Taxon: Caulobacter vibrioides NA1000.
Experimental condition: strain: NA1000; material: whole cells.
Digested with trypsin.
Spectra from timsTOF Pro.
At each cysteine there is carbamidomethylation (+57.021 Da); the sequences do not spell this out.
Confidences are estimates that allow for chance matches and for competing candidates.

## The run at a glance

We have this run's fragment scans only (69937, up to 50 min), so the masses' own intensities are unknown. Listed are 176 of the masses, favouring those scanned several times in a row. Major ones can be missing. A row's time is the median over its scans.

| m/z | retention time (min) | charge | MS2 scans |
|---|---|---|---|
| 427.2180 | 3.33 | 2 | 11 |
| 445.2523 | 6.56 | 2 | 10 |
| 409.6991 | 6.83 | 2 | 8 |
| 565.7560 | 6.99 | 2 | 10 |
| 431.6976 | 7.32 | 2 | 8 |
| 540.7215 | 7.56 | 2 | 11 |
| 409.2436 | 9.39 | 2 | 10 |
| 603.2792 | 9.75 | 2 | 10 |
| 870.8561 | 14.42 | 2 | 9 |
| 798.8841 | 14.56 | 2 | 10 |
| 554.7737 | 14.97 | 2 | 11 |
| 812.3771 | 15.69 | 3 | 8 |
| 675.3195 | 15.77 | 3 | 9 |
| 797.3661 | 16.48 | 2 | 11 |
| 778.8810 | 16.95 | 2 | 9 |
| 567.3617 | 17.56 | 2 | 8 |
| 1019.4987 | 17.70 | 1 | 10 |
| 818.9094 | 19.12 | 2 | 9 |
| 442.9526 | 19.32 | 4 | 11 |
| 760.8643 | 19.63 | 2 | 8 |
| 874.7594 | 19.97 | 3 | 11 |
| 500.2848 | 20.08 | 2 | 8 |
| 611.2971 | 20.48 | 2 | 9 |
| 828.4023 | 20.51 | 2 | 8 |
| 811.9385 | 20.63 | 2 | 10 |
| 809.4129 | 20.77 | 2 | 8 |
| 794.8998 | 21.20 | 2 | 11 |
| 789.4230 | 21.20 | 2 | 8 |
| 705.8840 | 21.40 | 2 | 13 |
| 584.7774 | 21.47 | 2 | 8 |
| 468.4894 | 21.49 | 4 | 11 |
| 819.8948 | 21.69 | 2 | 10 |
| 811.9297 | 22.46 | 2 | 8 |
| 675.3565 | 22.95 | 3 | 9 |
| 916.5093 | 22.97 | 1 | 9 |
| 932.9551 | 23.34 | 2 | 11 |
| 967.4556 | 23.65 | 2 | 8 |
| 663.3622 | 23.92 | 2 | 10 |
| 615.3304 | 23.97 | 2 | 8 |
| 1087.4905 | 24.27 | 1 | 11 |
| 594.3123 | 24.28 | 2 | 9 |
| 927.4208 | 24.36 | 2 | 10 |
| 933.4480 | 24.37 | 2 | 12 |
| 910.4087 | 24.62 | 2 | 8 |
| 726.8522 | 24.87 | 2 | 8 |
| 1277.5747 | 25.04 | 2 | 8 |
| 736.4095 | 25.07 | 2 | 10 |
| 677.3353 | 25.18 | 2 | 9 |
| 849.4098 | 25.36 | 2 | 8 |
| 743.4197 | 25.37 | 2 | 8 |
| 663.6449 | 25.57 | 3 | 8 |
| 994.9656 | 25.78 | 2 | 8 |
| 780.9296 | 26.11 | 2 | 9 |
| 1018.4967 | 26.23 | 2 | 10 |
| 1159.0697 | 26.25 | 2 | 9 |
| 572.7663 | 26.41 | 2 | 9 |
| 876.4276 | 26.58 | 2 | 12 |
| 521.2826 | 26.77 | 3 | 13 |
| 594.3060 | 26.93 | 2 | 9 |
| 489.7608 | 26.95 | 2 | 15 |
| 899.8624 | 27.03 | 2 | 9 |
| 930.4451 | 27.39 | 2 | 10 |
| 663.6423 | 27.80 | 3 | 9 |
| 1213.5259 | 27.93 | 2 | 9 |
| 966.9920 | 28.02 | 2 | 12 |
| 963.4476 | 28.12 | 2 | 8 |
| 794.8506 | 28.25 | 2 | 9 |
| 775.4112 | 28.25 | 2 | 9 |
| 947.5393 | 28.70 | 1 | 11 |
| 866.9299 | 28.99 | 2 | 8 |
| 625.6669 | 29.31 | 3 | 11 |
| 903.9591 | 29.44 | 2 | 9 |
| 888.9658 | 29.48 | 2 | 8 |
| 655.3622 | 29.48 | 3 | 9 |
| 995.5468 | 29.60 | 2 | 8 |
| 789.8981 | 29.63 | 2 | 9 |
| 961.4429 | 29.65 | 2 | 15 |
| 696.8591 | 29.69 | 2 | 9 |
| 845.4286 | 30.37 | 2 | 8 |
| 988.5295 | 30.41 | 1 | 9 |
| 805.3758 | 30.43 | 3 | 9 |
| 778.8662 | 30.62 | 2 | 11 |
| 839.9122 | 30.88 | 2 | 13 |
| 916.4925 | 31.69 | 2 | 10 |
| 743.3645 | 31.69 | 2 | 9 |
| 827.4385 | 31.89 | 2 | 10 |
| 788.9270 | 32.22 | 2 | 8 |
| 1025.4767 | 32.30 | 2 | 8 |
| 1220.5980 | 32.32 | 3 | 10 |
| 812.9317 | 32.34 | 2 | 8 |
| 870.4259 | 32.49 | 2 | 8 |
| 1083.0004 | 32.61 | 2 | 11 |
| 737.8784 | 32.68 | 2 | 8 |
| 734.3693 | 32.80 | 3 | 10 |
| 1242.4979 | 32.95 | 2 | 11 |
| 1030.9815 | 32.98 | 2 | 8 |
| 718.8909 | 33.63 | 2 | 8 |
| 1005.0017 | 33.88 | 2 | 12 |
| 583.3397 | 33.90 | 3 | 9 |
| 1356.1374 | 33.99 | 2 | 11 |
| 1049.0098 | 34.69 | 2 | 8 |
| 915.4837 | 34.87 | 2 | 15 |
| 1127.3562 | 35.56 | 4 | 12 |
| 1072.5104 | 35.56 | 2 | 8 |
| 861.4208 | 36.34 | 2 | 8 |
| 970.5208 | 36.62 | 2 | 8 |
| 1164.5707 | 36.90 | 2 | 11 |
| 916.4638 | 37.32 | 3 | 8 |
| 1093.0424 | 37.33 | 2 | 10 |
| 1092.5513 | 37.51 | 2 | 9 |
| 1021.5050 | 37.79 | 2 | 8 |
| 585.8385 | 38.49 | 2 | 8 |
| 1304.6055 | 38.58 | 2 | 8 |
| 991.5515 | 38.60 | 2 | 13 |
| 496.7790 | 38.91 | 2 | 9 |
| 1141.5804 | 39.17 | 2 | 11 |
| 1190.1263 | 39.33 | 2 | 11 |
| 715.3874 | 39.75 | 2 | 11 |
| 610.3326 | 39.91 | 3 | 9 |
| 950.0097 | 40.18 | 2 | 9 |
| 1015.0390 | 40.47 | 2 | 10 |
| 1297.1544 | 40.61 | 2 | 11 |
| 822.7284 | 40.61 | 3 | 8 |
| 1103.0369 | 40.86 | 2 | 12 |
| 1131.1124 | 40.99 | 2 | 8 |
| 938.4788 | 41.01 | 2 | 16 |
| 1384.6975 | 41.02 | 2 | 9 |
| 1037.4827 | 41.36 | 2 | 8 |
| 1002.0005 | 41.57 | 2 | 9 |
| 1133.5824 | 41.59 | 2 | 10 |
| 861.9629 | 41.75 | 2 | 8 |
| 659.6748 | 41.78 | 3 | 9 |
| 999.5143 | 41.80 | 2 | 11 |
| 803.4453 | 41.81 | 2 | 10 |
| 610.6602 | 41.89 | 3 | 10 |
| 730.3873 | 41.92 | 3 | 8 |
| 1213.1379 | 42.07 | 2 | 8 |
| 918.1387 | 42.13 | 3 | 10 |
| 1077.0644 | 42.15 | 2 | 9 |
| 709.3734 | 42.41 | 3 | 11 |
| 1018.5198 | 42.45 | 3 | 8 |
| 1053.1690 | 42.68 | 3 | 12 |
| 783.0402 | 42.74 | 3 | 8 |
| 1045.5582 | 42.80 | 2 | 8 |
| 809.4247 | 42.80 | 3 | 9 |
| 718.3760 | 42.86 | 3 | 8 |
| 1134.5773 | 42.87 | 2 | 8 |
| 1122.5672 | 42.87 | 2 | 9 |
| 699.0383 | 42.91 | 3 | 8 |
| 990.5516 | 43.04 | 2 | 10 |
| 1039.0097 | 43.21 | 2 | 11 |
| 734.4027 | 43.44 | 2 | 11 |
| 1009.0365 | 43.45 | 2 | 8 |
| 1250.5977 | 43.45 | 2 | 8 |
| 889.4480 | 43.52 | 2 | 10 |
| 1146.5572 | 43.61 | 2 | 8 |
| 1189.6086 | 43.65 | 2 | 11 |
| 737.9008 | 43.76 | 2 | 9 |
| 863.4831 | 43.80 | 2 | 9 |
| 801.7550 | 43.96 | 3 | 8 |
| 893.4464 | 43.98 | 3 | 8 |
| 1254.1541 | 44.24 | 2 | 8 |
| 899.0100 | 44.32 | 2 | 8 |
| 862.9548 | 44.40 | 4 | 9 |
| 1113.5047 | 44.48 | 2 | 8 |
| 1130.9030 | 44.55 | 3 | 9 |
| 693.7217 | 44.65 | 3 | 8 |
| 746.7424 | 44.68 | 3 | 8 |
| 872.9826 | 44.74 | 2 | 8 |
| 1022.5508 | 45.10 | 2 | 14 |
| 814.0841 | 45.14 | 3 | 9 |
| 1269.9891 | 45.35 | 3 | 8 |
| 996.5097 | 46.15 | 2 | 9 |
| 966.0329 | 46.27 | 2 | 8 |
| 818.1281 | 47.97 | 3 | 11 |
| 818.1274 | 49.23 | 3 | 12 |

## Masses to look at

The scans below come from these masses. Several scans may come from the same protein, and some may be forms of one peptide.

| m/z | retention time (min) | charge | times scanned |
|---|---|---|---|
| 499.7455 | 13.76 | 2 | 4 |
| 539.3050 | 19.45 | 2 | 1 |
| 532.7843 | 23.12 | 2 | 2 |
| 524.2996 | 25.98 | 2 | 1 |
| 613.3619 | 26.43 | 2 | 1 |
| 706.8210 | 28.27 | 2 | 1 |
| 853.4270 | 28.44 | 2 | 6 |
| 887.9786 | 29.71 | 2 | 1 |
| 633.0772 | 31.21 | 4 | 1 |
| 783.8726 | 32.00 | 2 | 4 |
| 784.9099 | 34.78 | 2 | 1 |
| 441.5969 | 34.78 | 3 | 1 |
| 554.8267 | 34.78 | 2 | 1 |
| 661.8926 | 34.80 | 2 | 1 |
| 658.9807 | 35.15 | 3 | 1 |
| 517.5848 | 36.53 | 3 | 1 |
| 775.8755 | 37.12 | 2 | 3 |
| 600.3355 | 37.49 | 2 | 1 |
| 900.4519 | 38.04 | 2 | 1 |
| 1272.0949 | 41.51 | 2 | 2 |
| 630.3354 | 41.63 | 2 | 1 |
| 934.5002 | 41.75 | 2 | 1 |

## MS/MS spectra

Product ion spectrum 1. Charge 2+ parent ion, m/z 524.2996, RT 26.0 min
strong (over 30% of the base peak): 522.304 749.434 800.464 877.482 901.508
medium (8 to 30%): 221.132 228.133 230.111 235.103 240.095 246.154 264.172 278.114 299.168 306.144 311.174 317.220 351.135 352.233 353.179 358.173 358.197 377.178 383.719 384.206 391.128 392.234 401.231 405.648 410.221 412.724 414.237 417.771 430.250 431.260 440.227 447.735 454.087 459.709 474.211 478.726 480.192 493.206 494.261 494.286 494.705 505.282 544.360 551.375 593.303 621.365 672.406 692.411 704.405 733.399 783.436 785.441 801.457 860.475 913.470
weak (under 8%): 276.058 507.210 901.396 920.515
Candidates, best first:
* AVQGAVLYAR, 99%
Source protein: Chromosome partition protein Smc (smc, B8GZ28)
Ion assignments: y7 = 749.434; y4 = 522.304; y8 = 877.482; y6 = 692.411; y2 = 246.154; b3 = 299.168; y4-NH3 = 505.282; y5 = 621.365; y8-NH3 = 860.475; GAV internal = 228.133

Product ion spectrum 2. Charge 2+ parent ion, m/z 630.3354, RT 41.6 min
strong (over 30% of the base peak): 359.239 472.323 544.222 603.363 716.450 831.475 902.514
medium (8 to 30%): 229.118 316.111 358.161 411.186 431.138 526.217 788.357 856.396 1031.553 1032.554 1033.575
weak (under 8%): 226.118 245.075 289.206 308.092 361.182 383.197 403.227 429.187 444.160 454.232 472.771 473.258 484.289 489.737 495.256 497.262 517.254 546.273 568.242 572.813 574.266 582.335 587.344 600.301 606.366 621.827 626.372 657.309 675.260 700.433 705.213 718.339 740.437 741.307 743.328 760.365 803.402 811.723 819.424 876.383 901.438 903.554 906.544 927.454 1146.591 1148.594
Candidates, best first:
* LDEADIMIALR, 99%
Source protein: GT1 family glyscosyl transferase (CCNA_01055, A0A0H3C5D1)
Ion assignments: y5 = 603.363; y7 = 831.475; y8 = 902.514; y6 = 716.450; y4 = 472.323; b5 = 544.222; y3 = 359.239; b3 = 358.161; b2 = 229.118; y9 iso1 = 1032.554; DEAD internal = 431.138; y9 = 1031.553; b5-H2O = 526.217; b4-H2O = 411.186; b7 = 788.357; DEA internal = 316.111; b6 = 657.309; y10 = 1146.591; b8 = 901.438; DE internal = 245.075; prec-NH3++ = 621.827

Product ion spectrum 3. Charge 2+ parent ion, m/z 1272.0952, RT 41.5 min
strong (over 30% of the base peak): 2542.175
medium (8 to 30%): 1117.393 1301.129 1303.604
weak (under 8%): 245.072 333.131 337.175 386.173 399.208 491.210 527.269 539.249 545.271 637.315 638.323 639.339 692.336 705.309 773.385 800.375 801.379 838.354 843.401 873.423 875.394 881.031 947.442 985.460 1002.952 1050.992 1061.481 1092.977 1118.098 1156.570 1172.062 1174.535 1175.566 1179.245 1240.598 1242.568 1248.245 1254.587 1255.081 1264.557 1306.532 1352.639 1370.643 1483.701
Candidates, best first:
* AMGIATCEINLEPSANAYVFDEK, 90%
Source protein: NAD-dependent protein deacylase (cobB, Q9A2S6)
Ion assignments: b12 = 1303.604; y11 = 1240.598; b11-H2O = 1156.570; b9 = 947.442; y5 = 637.315; b6 = 545.271; b10 = 1061.481; b6-H2O = 527.269; b7 = 705.309; y6 = 800.375; y8 = 985.460

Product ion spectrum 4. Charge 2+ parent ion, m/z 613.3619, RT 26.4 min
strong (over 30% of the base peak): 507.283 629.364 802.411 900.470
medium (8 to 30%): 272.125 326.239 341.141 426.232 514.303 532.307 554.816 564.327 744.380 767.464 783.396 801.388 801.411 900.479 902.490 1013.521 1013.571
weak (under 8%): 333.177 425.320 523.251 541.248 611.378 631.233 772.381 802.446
Candidates, best first:
* VLLVGDPAKEGK, 99%
Source protein: Endoribonuclease L-PSP (CCNA_01143, A0A0H3C8R2)
Ion assignments: y6 = 629.364; y10++ = 507.283; b3 = 326.239; y8 = 801.411; VGD internal = 272.125; PAKE internal = 426.232; y5-H2O = 514.303; y9 = 900.479; y11-H2O++ = 554.816; y5 = 532.307; y7 = 744.380; y8-H2O = 783.396; y10 = 1013.571; y3 = 333.177; b4 = 425.320

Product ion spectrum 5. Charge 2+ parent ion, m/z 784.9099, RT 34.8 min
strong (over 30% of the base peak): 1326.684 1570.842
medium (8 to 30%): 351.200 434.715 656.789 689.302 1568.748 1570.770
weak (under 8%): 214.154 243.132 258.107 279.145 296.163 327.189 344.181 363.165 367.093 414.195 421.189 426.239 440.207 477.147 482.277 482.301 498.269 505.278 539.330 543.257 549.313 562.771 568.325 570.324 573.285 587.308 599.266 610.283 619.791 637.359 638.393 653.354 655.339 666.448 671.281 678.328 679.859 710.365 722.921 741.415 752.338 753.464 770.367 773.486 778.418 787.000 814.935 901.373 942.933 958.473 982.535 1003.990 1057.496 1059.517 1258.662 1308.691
Candidates, best first:
* IEPGLTAVVGPNGCGK, 50%
* IEPGLTGIVGPNGCGK, 10%
The fragments do not clearly separate these candidates.
Ion assignments, assuming the first: y14 = 1326.684; y7 = 689.302; y10 = 958.473; y11 = 1059.517; y14-NH3++ = 655.339; b2 = 243.132; y14-H2O = 1308.691; y4 = 421.189

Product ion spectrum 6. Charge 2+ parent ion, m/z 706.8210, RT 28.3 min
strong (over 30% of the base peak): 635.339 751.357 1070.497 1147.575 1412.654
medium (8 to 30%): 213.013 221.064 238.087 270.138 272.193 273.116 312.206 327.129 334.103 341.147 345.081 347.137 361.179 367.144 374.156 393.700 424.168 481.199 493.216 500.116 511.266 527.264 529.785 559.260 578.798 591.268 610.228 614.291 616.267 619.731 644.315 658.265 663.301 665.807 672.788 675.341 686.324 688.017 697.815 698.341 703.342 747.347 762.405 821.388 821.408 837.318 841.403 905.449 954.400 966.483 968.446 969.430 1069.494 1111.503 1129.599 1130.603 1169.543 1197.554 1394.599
Candidates, best first:
* SQGATM[+15.9949]ADVVMMR, 99%
Source protein: Endoribonuclease L-PSP (CCNA_01143, A0A0H3C8R2)
Ion assignments: prec = 1412.654; y5 = 635.339; prec-H2O++ = 697.815; y7 = 821.408; y11 = 1197.554; y8 = 968.446; y9 = 1069.494

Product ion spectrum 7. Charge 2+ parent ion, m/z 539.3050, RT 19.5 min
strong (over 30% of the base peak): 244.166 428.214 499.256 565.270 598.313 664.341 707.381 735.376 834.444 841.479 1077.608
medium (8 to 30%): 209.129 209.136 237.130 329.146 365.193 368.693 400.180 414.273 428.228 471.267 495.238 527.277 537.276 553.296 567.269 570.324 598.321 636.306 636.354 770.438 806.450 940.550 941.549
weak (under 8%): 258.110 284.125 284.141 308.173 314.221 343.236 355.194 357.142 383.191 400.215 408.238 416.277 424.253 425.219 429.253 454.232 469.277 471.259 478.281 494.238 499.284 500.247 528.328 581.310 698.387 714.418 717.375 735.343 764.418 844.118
Candidates, best first:
* HVAGEAVAVPK, 99%
Source protein: Chromosome partition protein Smc (smc, B8GZ28)
Ion assignments: b8 = 735.376; prec = 1077.608; y9 = 841.479; b6 = 565.270; b9 = 834.444; b7 = 664.341; y2 = 244.166; a8 = 707.381; a9 = 806.450; y4 = 414.273; AGEA internal = 329.146; b2 = 237.130; y8 = 770.438; a6 = 537.276; a2 = 209.136; y10 = 940.550; b4 = 365.193; b3 = 308.173; b5 = 494.238; b8-H2O = 717.375; AGE internal = 258.110; y3 = 343.236

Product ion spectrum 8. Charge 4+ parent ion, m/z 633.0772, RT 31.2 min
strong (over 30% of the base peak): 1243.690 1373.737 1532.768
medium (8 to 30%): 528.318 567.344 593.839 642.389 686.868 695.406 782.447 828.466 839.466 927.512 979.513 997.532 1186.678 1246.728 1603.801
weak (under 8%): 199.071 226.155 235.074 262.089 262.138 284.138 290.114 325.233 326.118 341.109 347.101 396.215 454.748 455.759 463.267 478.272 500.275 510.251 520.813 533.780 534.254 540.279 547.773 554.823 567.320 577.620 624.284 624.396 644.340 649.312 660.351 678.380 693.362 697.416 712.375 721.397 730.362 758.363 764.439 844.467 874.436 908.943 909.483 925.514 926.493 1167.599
Candidates, best first:
* KPVLEGASGSACEGMLSGRPTVVAR, 99%
Source protein: GT1 family glyscosyl transferase (CCNA_01055, A0A0H3C5D1)
Ion assignments: y12 = 1243.690; y14 = 1532.768; y13++ = 686.868; y11 = 1186.678; y10++ = 528.318; b8 = 782.447; b7 = 695.406; y15 = 1603.801; b11 = 997.532; b9 = 839.466; y11++ = 593.839; b5 = 567.344; b11-H2O = 979.513; y6 = 642.389; y14-NH3++ = 758.363; b10 = 926.493; y9-NH3 = 925.514; b7-NH3 = 678.380; CEG internal = 347.101; y17++ = 874.436; y18-H2O++ = 908.943; y9-NH3++ = 463.267; b8-H2O = 764.439; b10-NH3 = 909.483; b10-H2O++ = 454.748; b2 = 226.155

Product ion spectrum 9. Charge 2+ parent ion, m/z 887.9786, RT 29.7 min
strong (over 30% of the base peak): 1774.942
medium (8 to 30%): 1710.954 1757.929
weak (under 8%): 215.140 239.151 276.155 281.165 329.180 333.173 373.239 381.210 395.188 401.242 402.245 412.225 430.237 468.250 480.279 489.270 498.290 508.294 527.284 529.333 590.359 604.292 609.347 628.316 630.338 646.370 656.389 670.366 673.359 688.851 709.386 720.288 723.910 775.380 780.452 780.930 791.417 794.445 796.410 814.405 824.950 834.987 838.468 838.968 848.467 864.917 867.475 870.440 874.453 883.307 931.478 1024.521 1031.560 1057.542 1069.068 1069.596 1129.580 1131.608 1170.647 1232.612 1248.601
Candidates, best first:
* SQLTLTTVGVM[+15.9949]NPNKR, 60%
* SQLTITTVGVM[+15.9949]NPNKR, 30%
Leucine and isoleucine cannot be told apart here.
Source protein: GT1 family glyscosyl transferase (CCNA_01055, A0A0H3C5D1)
Ion assignments, assuming the first: prec = 1774.942; y8 = 931.478; y10 = 1131.608; b4-H2O = 412.225; y6 = 775.380; b3 = 329.180; b4 = 430.237; y12++ = 673.359; b11-H2O = 1129.580; y7 = 874.453; y8-CH4SO = 867.475

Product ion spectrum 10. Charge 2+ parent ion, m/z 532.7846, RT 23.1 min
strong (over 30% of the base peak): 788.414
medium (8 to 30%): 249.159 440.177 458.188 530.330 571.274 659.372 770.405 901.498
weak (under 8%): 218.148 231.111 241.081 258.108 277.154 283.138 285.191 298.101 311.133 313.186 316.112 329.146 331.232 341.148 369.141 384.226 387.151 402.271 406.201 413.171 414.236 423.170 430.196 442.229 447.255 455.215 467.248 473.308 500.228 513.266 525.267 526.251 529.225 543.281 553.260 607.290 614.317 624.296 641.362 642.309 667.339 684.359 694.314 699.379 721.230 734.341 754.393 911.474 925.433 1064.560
Candidates, best first:
* YAEAVEALAK, 65%
Source protein: a variant or close relative of GT1 family glyscosyl transferase (CCNA_01055, A0A0H3C5D1), if the peptide is right
Ion assignments: y9 = 901.498; y3 = 331.232; y4 = 402.271; y2 = 218.148; b7 = 734.341; prec = 1064.560

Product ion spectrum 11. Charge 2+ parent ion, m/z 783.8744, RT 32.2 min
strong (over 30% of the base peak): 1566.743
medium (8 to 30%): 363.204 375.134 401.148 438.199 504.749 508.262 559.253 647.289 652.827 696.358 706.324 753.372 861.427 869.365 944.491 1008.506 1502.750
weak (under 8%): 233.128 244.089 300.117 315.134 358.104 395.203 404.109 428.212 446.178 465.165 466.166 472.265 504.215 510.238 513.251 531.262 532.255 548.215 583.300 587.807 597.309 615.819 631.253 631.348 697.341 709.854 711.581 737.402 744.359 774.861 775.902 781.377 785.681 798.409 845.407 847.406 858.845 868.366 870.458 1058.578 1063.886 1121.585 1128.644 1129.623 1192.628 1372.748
Candidates, best first:
* MNEALFTIHM[+15.9949]TSR, 99%
Source protein: Transmembrane protein (CCNA_00503, A0A0H3C3W3)
Ion assignments: prec = 1566.743; y8++ = 504.749; y8 = 1008.506; y7 = 861.427; y11-NH3++ = 652.827; y3 = 363.204; b3 = 375.134; y5 = 647.289; b5 = 559.253; b6 = 706.324; y5-CH4SO = 583.300; b3-NH3 = 358.104; prec-H2O++ = 774.861; y4 = 510.238; NEAL internal = 428.212; NEA internal = 315.134; y12-NH3++ = 709.854; y10-H2O++ = 587.807; b4 = 446.178; a5 = 531.262; y10 = 1192.628; y9 = 1121.585

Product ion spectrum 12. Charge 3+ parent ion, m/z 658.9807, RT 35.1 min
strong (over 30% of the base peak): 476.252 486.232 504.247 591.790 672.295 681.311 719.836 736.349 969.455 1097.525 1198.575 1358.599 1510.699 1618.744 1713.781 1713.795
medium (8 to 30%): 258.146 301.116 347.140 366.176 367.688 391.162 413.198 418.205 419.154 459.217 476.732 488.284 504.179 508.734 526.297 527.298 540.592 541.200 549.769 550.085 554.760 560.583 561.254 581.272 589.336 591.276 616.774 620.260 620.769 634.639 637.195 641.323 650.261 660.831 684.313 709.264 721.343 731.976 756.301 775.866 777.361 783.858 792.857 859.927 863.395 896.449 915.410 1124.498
Candidates, best first:
* GGELFLCTQNVDDLHEK, 99%
Source protein: NAD-dependent protein deacylase (cobB, Q9A2S6)
Ion assignments: y13 = 1618.744; y11 = 1358.599; y10 = 1198.575; y14-H2O = 1713.795; y12++ = 736.349; y9 = 1097.525; y8 = 969.455; b5-H2O = 486.232; a5 = 476.252; b5 = 504.247; DLH internal = 366.176; y2-H2O = 258.146; b7 = 777.361; y10-NH3++ = 591.276; y4 = 526.297; y5 = 641.323

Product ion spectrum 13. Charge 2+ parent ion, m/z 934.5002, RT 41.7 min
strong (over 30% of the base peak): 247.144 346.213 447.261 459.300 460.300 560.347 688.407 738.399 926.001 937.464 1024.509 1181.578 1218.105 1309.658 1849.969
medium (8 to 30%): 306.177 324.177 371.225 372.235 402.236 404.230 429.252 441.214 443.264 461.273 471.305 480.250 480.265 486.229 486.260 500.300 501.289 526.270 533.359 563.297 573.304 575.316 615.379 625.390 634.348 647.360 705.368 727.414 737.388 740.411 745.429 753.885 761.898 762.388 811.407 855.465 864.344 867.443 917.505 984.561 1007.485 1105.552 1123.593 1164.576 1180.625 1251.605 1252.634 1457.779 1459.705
Candidates, best first:
* VFVLTGAGVSAESGLGTFR, 99%
Source protein: NAD-dependent protein deacylase (cobB, Q9A2S6)
Ion assignments: b3 = 346.213; y10 = 1024.509; b2 = 247.144; y9 = 937.464; b4 = 459.300; b7 = 688.407; b5 = 560.347; prec-NH3++ = 926.001; y7 = 737.388; b8 = 745.429; y4 = 480.250; b11-H2O = 984.561; y11 = 1123.593; b8-H2O = 727.414; y16++ = 761.898; y11-H2O = 1105.552; y15++ = 705.368; y10-NH3 = 1007.485

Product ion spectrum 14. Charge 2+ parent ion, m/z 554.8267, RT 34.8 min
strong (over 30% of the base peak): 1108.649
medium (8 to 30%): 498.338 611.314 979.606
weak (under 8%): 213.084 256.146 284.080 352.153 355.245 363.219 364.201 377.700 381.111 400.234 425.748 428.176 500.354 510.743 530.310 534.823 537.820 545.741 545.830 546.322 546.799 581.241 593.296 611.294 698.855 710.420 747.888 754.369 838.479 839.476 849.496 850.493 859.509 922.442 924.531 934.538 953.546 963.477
Candidates, best first:
* EIRPDLLPR, 95%
Source protein: MerR-family transcriptional regulator (CCNA_00079, A0A0H3C4F7)
Ion assignments: prec = 1108.649; b5 = 611.314; y4 = 498.338; y8 = 979.606; y6 = 710.420; b8 = 934.538; y7-NH3 = 849.496

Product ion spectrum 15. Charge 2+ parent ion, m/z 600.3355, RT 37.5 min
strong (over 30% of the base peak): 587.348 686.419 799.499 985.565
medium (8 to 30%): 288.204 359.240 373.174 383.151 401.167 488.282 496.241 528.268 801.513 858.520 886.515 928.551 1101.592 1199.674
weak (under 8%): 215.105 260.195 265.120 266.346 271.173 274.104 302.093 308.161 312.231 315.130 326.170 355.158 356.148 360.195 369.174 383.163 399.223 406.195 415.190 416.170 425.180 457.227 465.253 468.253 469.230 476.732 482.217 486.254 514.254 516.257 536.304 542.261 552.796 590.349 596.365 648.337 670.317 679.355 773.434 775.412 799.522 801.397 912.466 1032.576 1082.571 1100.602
Candidates, best first:
* VDGEIVVEALR, 99%
Source protein: GT1 family glyscosyl transferase (CCNA_01055, A0A0H3C5D1)
Ion assignments: y6 = 686.419; y5 = 587.348; y7 = 799.499; y9 = 985.565; y4 = 488.282; b4 = 401.167; y2 = 288.204; y3 = 359.240; a4 = 373.174; b5-H2O = 496.241; b4-H2O = 383.151; y8 = 928.551; b5 = 514.254; a5 = 486.254; y10 = 1100.602; GEIV internal = 399.223; y2-NH3 = 271.173; IVV internal = 312.231; b2 = 215.105; b9 = 912.466; y10-H2O = 1082.571

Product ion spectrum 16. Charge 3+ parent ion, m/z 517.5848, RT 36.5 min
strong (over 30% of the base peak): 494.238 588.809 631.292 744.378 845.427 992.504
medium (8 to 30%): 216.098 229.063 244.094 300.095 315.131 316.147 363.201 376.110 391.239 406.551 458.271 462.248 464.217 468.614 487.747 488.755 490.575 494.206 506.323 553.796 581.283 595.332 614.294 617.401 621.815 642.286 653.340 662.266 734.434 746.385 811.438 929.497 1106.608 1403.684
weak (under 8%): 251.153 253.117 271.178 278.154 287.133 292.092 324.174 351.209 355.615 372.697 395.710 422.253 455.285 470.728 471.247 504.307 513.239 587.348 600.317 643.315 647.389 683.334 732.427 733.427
Relative to scan 11, this peptide measures about 16.00 Da lighter. The peaks in common include that scan's y3. Moved by the same mass: scan 11's y4 to 494.238, y5 to 631.292, y7 to 845.427, y8 to 992.504.
Candidates, best first:
* MNEALFTIHMTSR, 99%
Source protein: Transmembrane protein (CCNA_00503, A0A0H3C3W3)
Ion assignments: y7 = 845.427; y5 = 631.292; y8 = 992.504; y4 = 494.238; y6 = 744.378; y10++ = 588.809; y3 = 363.201; y5++ = 316.147; y8-H2O++ = 487.747; NE-CO internal = 216.098; y11++ = 653.340; b2-NH3 = 229.063; NEA internal = 315.131; NE internal = 244.094; y6++ = 372.697

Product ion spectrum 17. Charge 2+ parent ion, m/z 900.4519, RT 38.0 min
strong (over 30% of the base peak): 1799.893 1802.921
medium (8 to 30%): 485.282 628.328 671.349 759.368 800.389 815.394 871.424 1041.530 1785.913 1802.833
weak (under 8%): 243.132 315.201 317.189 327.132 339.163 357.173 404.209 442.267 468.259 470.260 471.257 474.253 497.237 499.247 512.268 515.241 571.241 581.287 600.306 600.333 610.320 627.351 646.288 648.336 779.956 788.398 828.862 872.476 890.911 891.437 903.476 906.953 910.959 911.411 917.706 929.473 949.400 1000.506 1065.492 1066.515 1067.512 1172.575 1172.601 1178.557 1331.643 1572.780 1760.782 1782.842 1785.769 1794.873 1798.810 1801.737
Candidates, best first:
* IGGELSAMGLAEADPAAAR, 99%
Source protein: GT1 family glyscosyl transferase (CCNA_01055, A0A0H3C5D1)
Ion assignments: prec = 1799.893; y11 = 1041.530; y8 = 800.389; y9 = 871.424; y5 = 485.282; y7 = 671.349; b7 = 628.328; b8 = 759.368; y17++ = 815.394; b4 = 357.173; prec-H2O++ = 891.437; b7-H2O = 610.320; y16 = 1572.780; a5 = 442.267; y3 = 317.189; b10 = 929.473; y12 = 1172.575; y11-H2O++ = 512.268; y6 = 600.306; a7 = 600.333; b5 = 470.260; b4-H2O = 339.163; b11 = 1000.506; y5-NH3 = 468.259

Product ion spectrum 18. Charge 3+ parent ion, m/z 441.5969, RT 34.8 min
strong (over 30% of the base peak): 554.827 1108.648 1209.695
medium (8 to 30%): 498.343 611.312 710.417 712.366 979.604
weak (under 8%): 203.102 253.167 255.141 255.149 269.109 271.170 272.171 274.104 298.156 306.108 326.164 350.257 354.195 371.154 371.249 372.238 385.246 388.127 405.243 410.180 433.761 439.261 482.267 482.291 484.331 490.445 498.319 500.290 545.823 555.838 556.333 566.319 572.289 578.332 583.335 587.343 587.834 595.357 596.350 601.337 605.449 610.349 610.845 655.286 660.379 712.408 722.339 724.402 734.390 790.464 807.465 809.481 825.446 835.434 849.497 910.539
Compared with scan 14, the neutral mass is about 214.13 Da heavier. Shared peaks include that scan's y4 and y8. Moved by the same mass: scan 14's b5 to 825.446 (b7 here).
Candidates, best first:
* LTEIRPDLLPR, 99%
Source protein: MerR-family transcriptional regulator (CCNA_00079, A0A0H3C4F7)
Ion assignments: y10 = 1209.695; y9 = 1108.648; y9++ = 554.827; y8 = 979.604; b6 = 710.417; y4 = 498.343; y2-NH3 = 255.149; y9-H2O++ = 545.823; b7 = 825.446; y7-NH3 = 849.497; y2 = 272.171; y7++ = 433.761; b5-H2O = 595.357; b10-NH3++ = 566.319

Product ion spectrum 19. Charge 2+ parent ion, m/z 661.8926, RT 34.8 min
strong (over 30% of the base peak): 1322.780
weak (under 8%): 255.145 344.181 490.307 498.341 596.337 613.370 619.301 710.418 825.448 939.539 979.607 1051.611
Same neutral mass as scan 18, in a different charge state and at about the same time. Shared peaks include scan 18's b6, b7, y4 and y8.
Candidates, best first:
* LTEIRPDLLPR, 99%
Source protein: MerR-family transcriptional regulator (CCNA_00079, A0A0H3C4F7)
Ion assignments: prec = 1322.780; y4 = 498.341; y8 = 979.607; y8++ = 490.307; b7 = 825.448; b6 = 710.418; b5-NH3 = 596.337; b9 = 1051.611; b5 = 613.370; y2-NH3 = 255.145; b3 = 344.181

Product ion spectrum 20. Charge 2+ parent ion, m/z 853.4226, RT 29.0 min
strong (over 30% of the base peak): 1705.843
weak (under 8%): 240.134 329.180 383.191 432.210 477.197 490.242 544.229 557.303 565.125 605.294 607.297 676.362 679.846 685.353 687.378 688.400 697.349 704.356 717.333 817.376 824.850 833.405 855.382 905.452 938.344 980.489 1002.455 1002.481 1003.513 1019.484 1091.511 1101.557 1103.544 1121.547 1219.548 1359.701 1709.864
Candidates, best first:
* FEAEKVEADAALGEAR, 90%
Source protein: Chromosome partition protein Smc (smc, B8GZ28)
Ion assignments: prec = 1705.843; y7 = 687.378; y10 = 1002.481; b6 = 704.356; b5 = 605.294; b4 = 477.197; y11 = 1101.557; y13++ = 679.846; b9-NH3 = 1002.455; a6 = 676.362; b7 = 833.405; b9 = 1019.484

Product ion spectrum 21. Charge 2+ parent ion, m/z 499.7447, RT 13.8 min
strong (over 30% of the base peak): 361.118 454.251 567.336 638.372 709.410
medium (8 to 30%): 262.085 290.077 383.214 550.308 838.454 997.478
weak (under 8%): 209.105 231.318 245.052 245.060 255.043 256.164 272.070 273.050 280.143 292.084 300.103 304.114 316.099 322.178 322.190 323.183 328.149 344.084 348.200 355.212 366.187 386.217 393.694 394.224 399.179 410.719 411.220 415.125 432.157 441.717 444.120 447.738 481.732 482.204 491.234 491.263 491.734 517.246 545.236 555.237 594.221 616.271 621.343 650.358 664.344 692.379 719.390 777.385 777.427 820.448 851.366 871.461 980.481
Candidates, best first:
* CEAALAHAR, 99%
Source protein: GT1 family glyscosyl transferase (CCNA_01055, A0A0H3C5D1)
Ion assignments: y7 = 709.410; y4 = 454.251; y5 = 567.336; y6 = 638.372; b3 = 361.118; a2 = 262.085; y8 = 838.454; y3 = 383.214; b2 = 290.077; y5-NH3 = 550.308; y8-H2O = 820.448; y3-NH3 = 366.187; y6-NH3 = 621.343; y7-NH3 = 692.379; a5 = 517.246; b4 = 432.157; b6 = 616.271; AAL internal = 256.164; AH internal = 209.105; prec-NH3++ = 491.234; b2-H2O = 272.070; y7++ = 355.212; b5 = 545.236; y8-NH3++ = 411.220; y8-H2O++ = 410.719

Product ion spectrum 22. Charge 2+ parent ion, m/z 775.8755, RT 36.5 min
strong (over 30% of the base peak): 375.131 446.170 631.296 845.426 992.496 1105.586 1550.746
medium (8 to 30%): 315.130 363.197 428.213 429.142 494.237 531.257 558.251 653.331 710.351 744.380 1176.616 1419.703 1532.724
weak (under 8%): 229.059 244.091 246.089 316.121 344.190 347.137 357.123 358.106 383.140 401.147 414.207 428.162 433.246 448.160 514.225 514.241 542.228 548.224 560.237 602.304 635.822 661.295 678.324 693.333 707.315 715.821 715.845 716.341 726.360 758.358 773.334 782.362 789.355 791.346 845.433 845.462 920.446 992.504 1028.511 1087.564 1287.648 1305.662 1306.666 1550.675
The same neutral mass as scan 16, in a different charge state and at about the same time. Shared peaks include scan 16's y3, y4, y5, y6, y7, y8 and y11++.
Candidates, best first:
* MNEALFTIHMTSR, 99%
Source protein: Transmembrane protein (CCNA_00503, A0A0H3C3W3)
Ion assignments: prec = 1550.746; y5 = 631.296; y8 = 992.496; b4 = 446.170; y9 = 1105.586; b3 = 375.131; y6 = 744.380; y10 = 1176.616; y4 = 494.237; b4-NH3 = 429.142; NEA internal = 315.130; y3 = 363.197; y11++ = 653.331; y12++ = 710.351; NEAL internal = 428.213; y12 = 1419.703; y11 iso1 = 1306.666; b5-NH3 = 542.228; b3-NH3 = 358.106; y11 = 1305.662; b2 = 246.089; a3 = 347.137; NE internal = 244.091; y7 = 845.433; b4-H2O = 428.162; ALFT internal = 433.246; y9-H2O = 1087.564; y11-H2O = 1287.648; y6-H2O = 726.360; b7-H2O = 789.355; b3-H2O = 357.123; y7-H2O++ = 414.207; b8 = 920.446

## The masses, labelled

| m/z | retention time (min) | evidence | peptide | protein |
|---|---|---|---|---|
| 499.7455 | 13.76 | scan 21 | CEAALAHAR | GT1 family glyscosyl transferase (A0A0H3C5D1) |
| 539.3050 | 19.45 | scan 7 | HVAGEAVAVPK | smc |
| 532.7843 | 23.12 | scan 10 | YAEAVEALAK (uncertain) | a variant or close relative of GT1 family glyscosyl transferase (A0A0H3C5D1), if the peptide is right |
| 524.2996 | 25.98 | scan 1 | AVQGAVLYAR | smc |
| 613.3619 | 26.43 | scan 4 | VLLVGDPAKEGK | Endoribonuclease L-PSP (A0A0H3C8R2) |
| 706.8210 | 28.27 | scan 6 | SQGATM[+15.9949]ADVVMMR | Endoribonuclease L-PSP (A0A0H3C8R2) |
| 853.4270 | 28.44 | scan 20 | FEAEKVEADAALGEAR | smc |
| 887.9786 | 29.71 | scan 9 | SQLTLTTVGVM[+15.9949]NPNKR (I or L uncertain) | GT1 family glyscosyl transferase (A0A0H3C5D1) |
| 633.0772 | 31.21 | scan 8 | KPVLEGASGSACEGMLSGRPTVVAR | GT1 family glyscosyl transferase (A0A0H3C5D1) |
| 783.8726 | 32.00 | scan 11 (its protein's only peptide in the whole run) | MNEALFTIHM[+15.9949]TSR | Transmembrane protein (A0A0H3C3W3) (rests on one peptide) |
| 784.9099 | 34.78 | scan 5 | IEPGLTAVVGPNGCGK (uncertain) | - |
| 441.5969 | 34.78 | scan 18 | LTEIRPDLLPR | MerR-family transcriptional regulator (A0A0H3C4F7) |
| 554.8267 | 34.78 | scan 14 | EIRPDLLPR | MerR-family transcriptional regulator (A0A0H3C4F7) |
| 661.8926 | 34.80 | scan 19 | LTEIRPDLLPR | MerR-family transcriptional regulator (A0A0H3C4F7) |
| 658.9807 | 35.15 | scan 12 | GGELFLCTQNVDDLHEK | cobB |
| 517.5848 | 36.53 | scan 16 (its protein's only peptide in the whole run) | MNEALFTIHMTSR | Transmembrane protein (A0A0H3C3W3) (rests on one peptide) |
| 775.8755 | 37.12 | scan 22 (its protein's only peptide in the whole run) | MNEALFTIHMTSR | Transmembrane protein (A0A0H3C3W3) (rests on one peptide) |
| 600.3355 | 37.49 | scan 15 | VDGEIVVEALR | GT1 family glyscosyl transferase (A0A0H3C5D1) |
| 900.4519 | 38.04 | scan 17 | IGGELSAMGLAEADPAAAR | GT1 family glyscosyl transferase (A0A0H3C5D1) |
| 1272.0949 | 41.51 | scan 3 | AMGIATCEINLEPSANAYVFDEK | cobB |
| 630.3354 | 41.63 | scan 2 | LDEADIMIALR | GT1 family glyscosyl transferase (A0A0H3C5D1) |
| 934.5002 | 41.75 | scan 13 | VFVLTGAGVSAESGLGTFR | cobB |

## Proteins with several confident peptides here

- Scans 1, 7 and 20: 3 peptides of Chromosome partition protein Smc (smc, B8GZ28). These scans cover residues 227-236, 713-728 and 912-922 of its 1147 residues.
- Scans 2, 8, 9, 15, 17 and 21: 6 peptides of GT1 family glyscosyl transferase (CCNA_01055, A0A0H3C5D1). These scans cover residues 167-175, 210-225, 285-320, 335-345 and 402-420 of its 434 residues. Scan 10 may belong here too.
- Scans 3, 12 and 13: 3 peptides of NAD-dependent protein deacylase (cobB, Q9A2S6). These scans cover residues 7-25, 86-102 and 196-218 of its 238 residues.
- Scans 4 and 6: 2 peptides of Endoribonuclease L-PSP (CCNA_01143, A0A0H3C8R2). These scans cover residues 86-110 of its 160 residues.
- Scans 14, 18 and 19: 2 peptides of MerR-family transcriptional regulator (CCNA_00079, A0A0H3C4F7). These scans cover residues 127-137 of its 159 residues.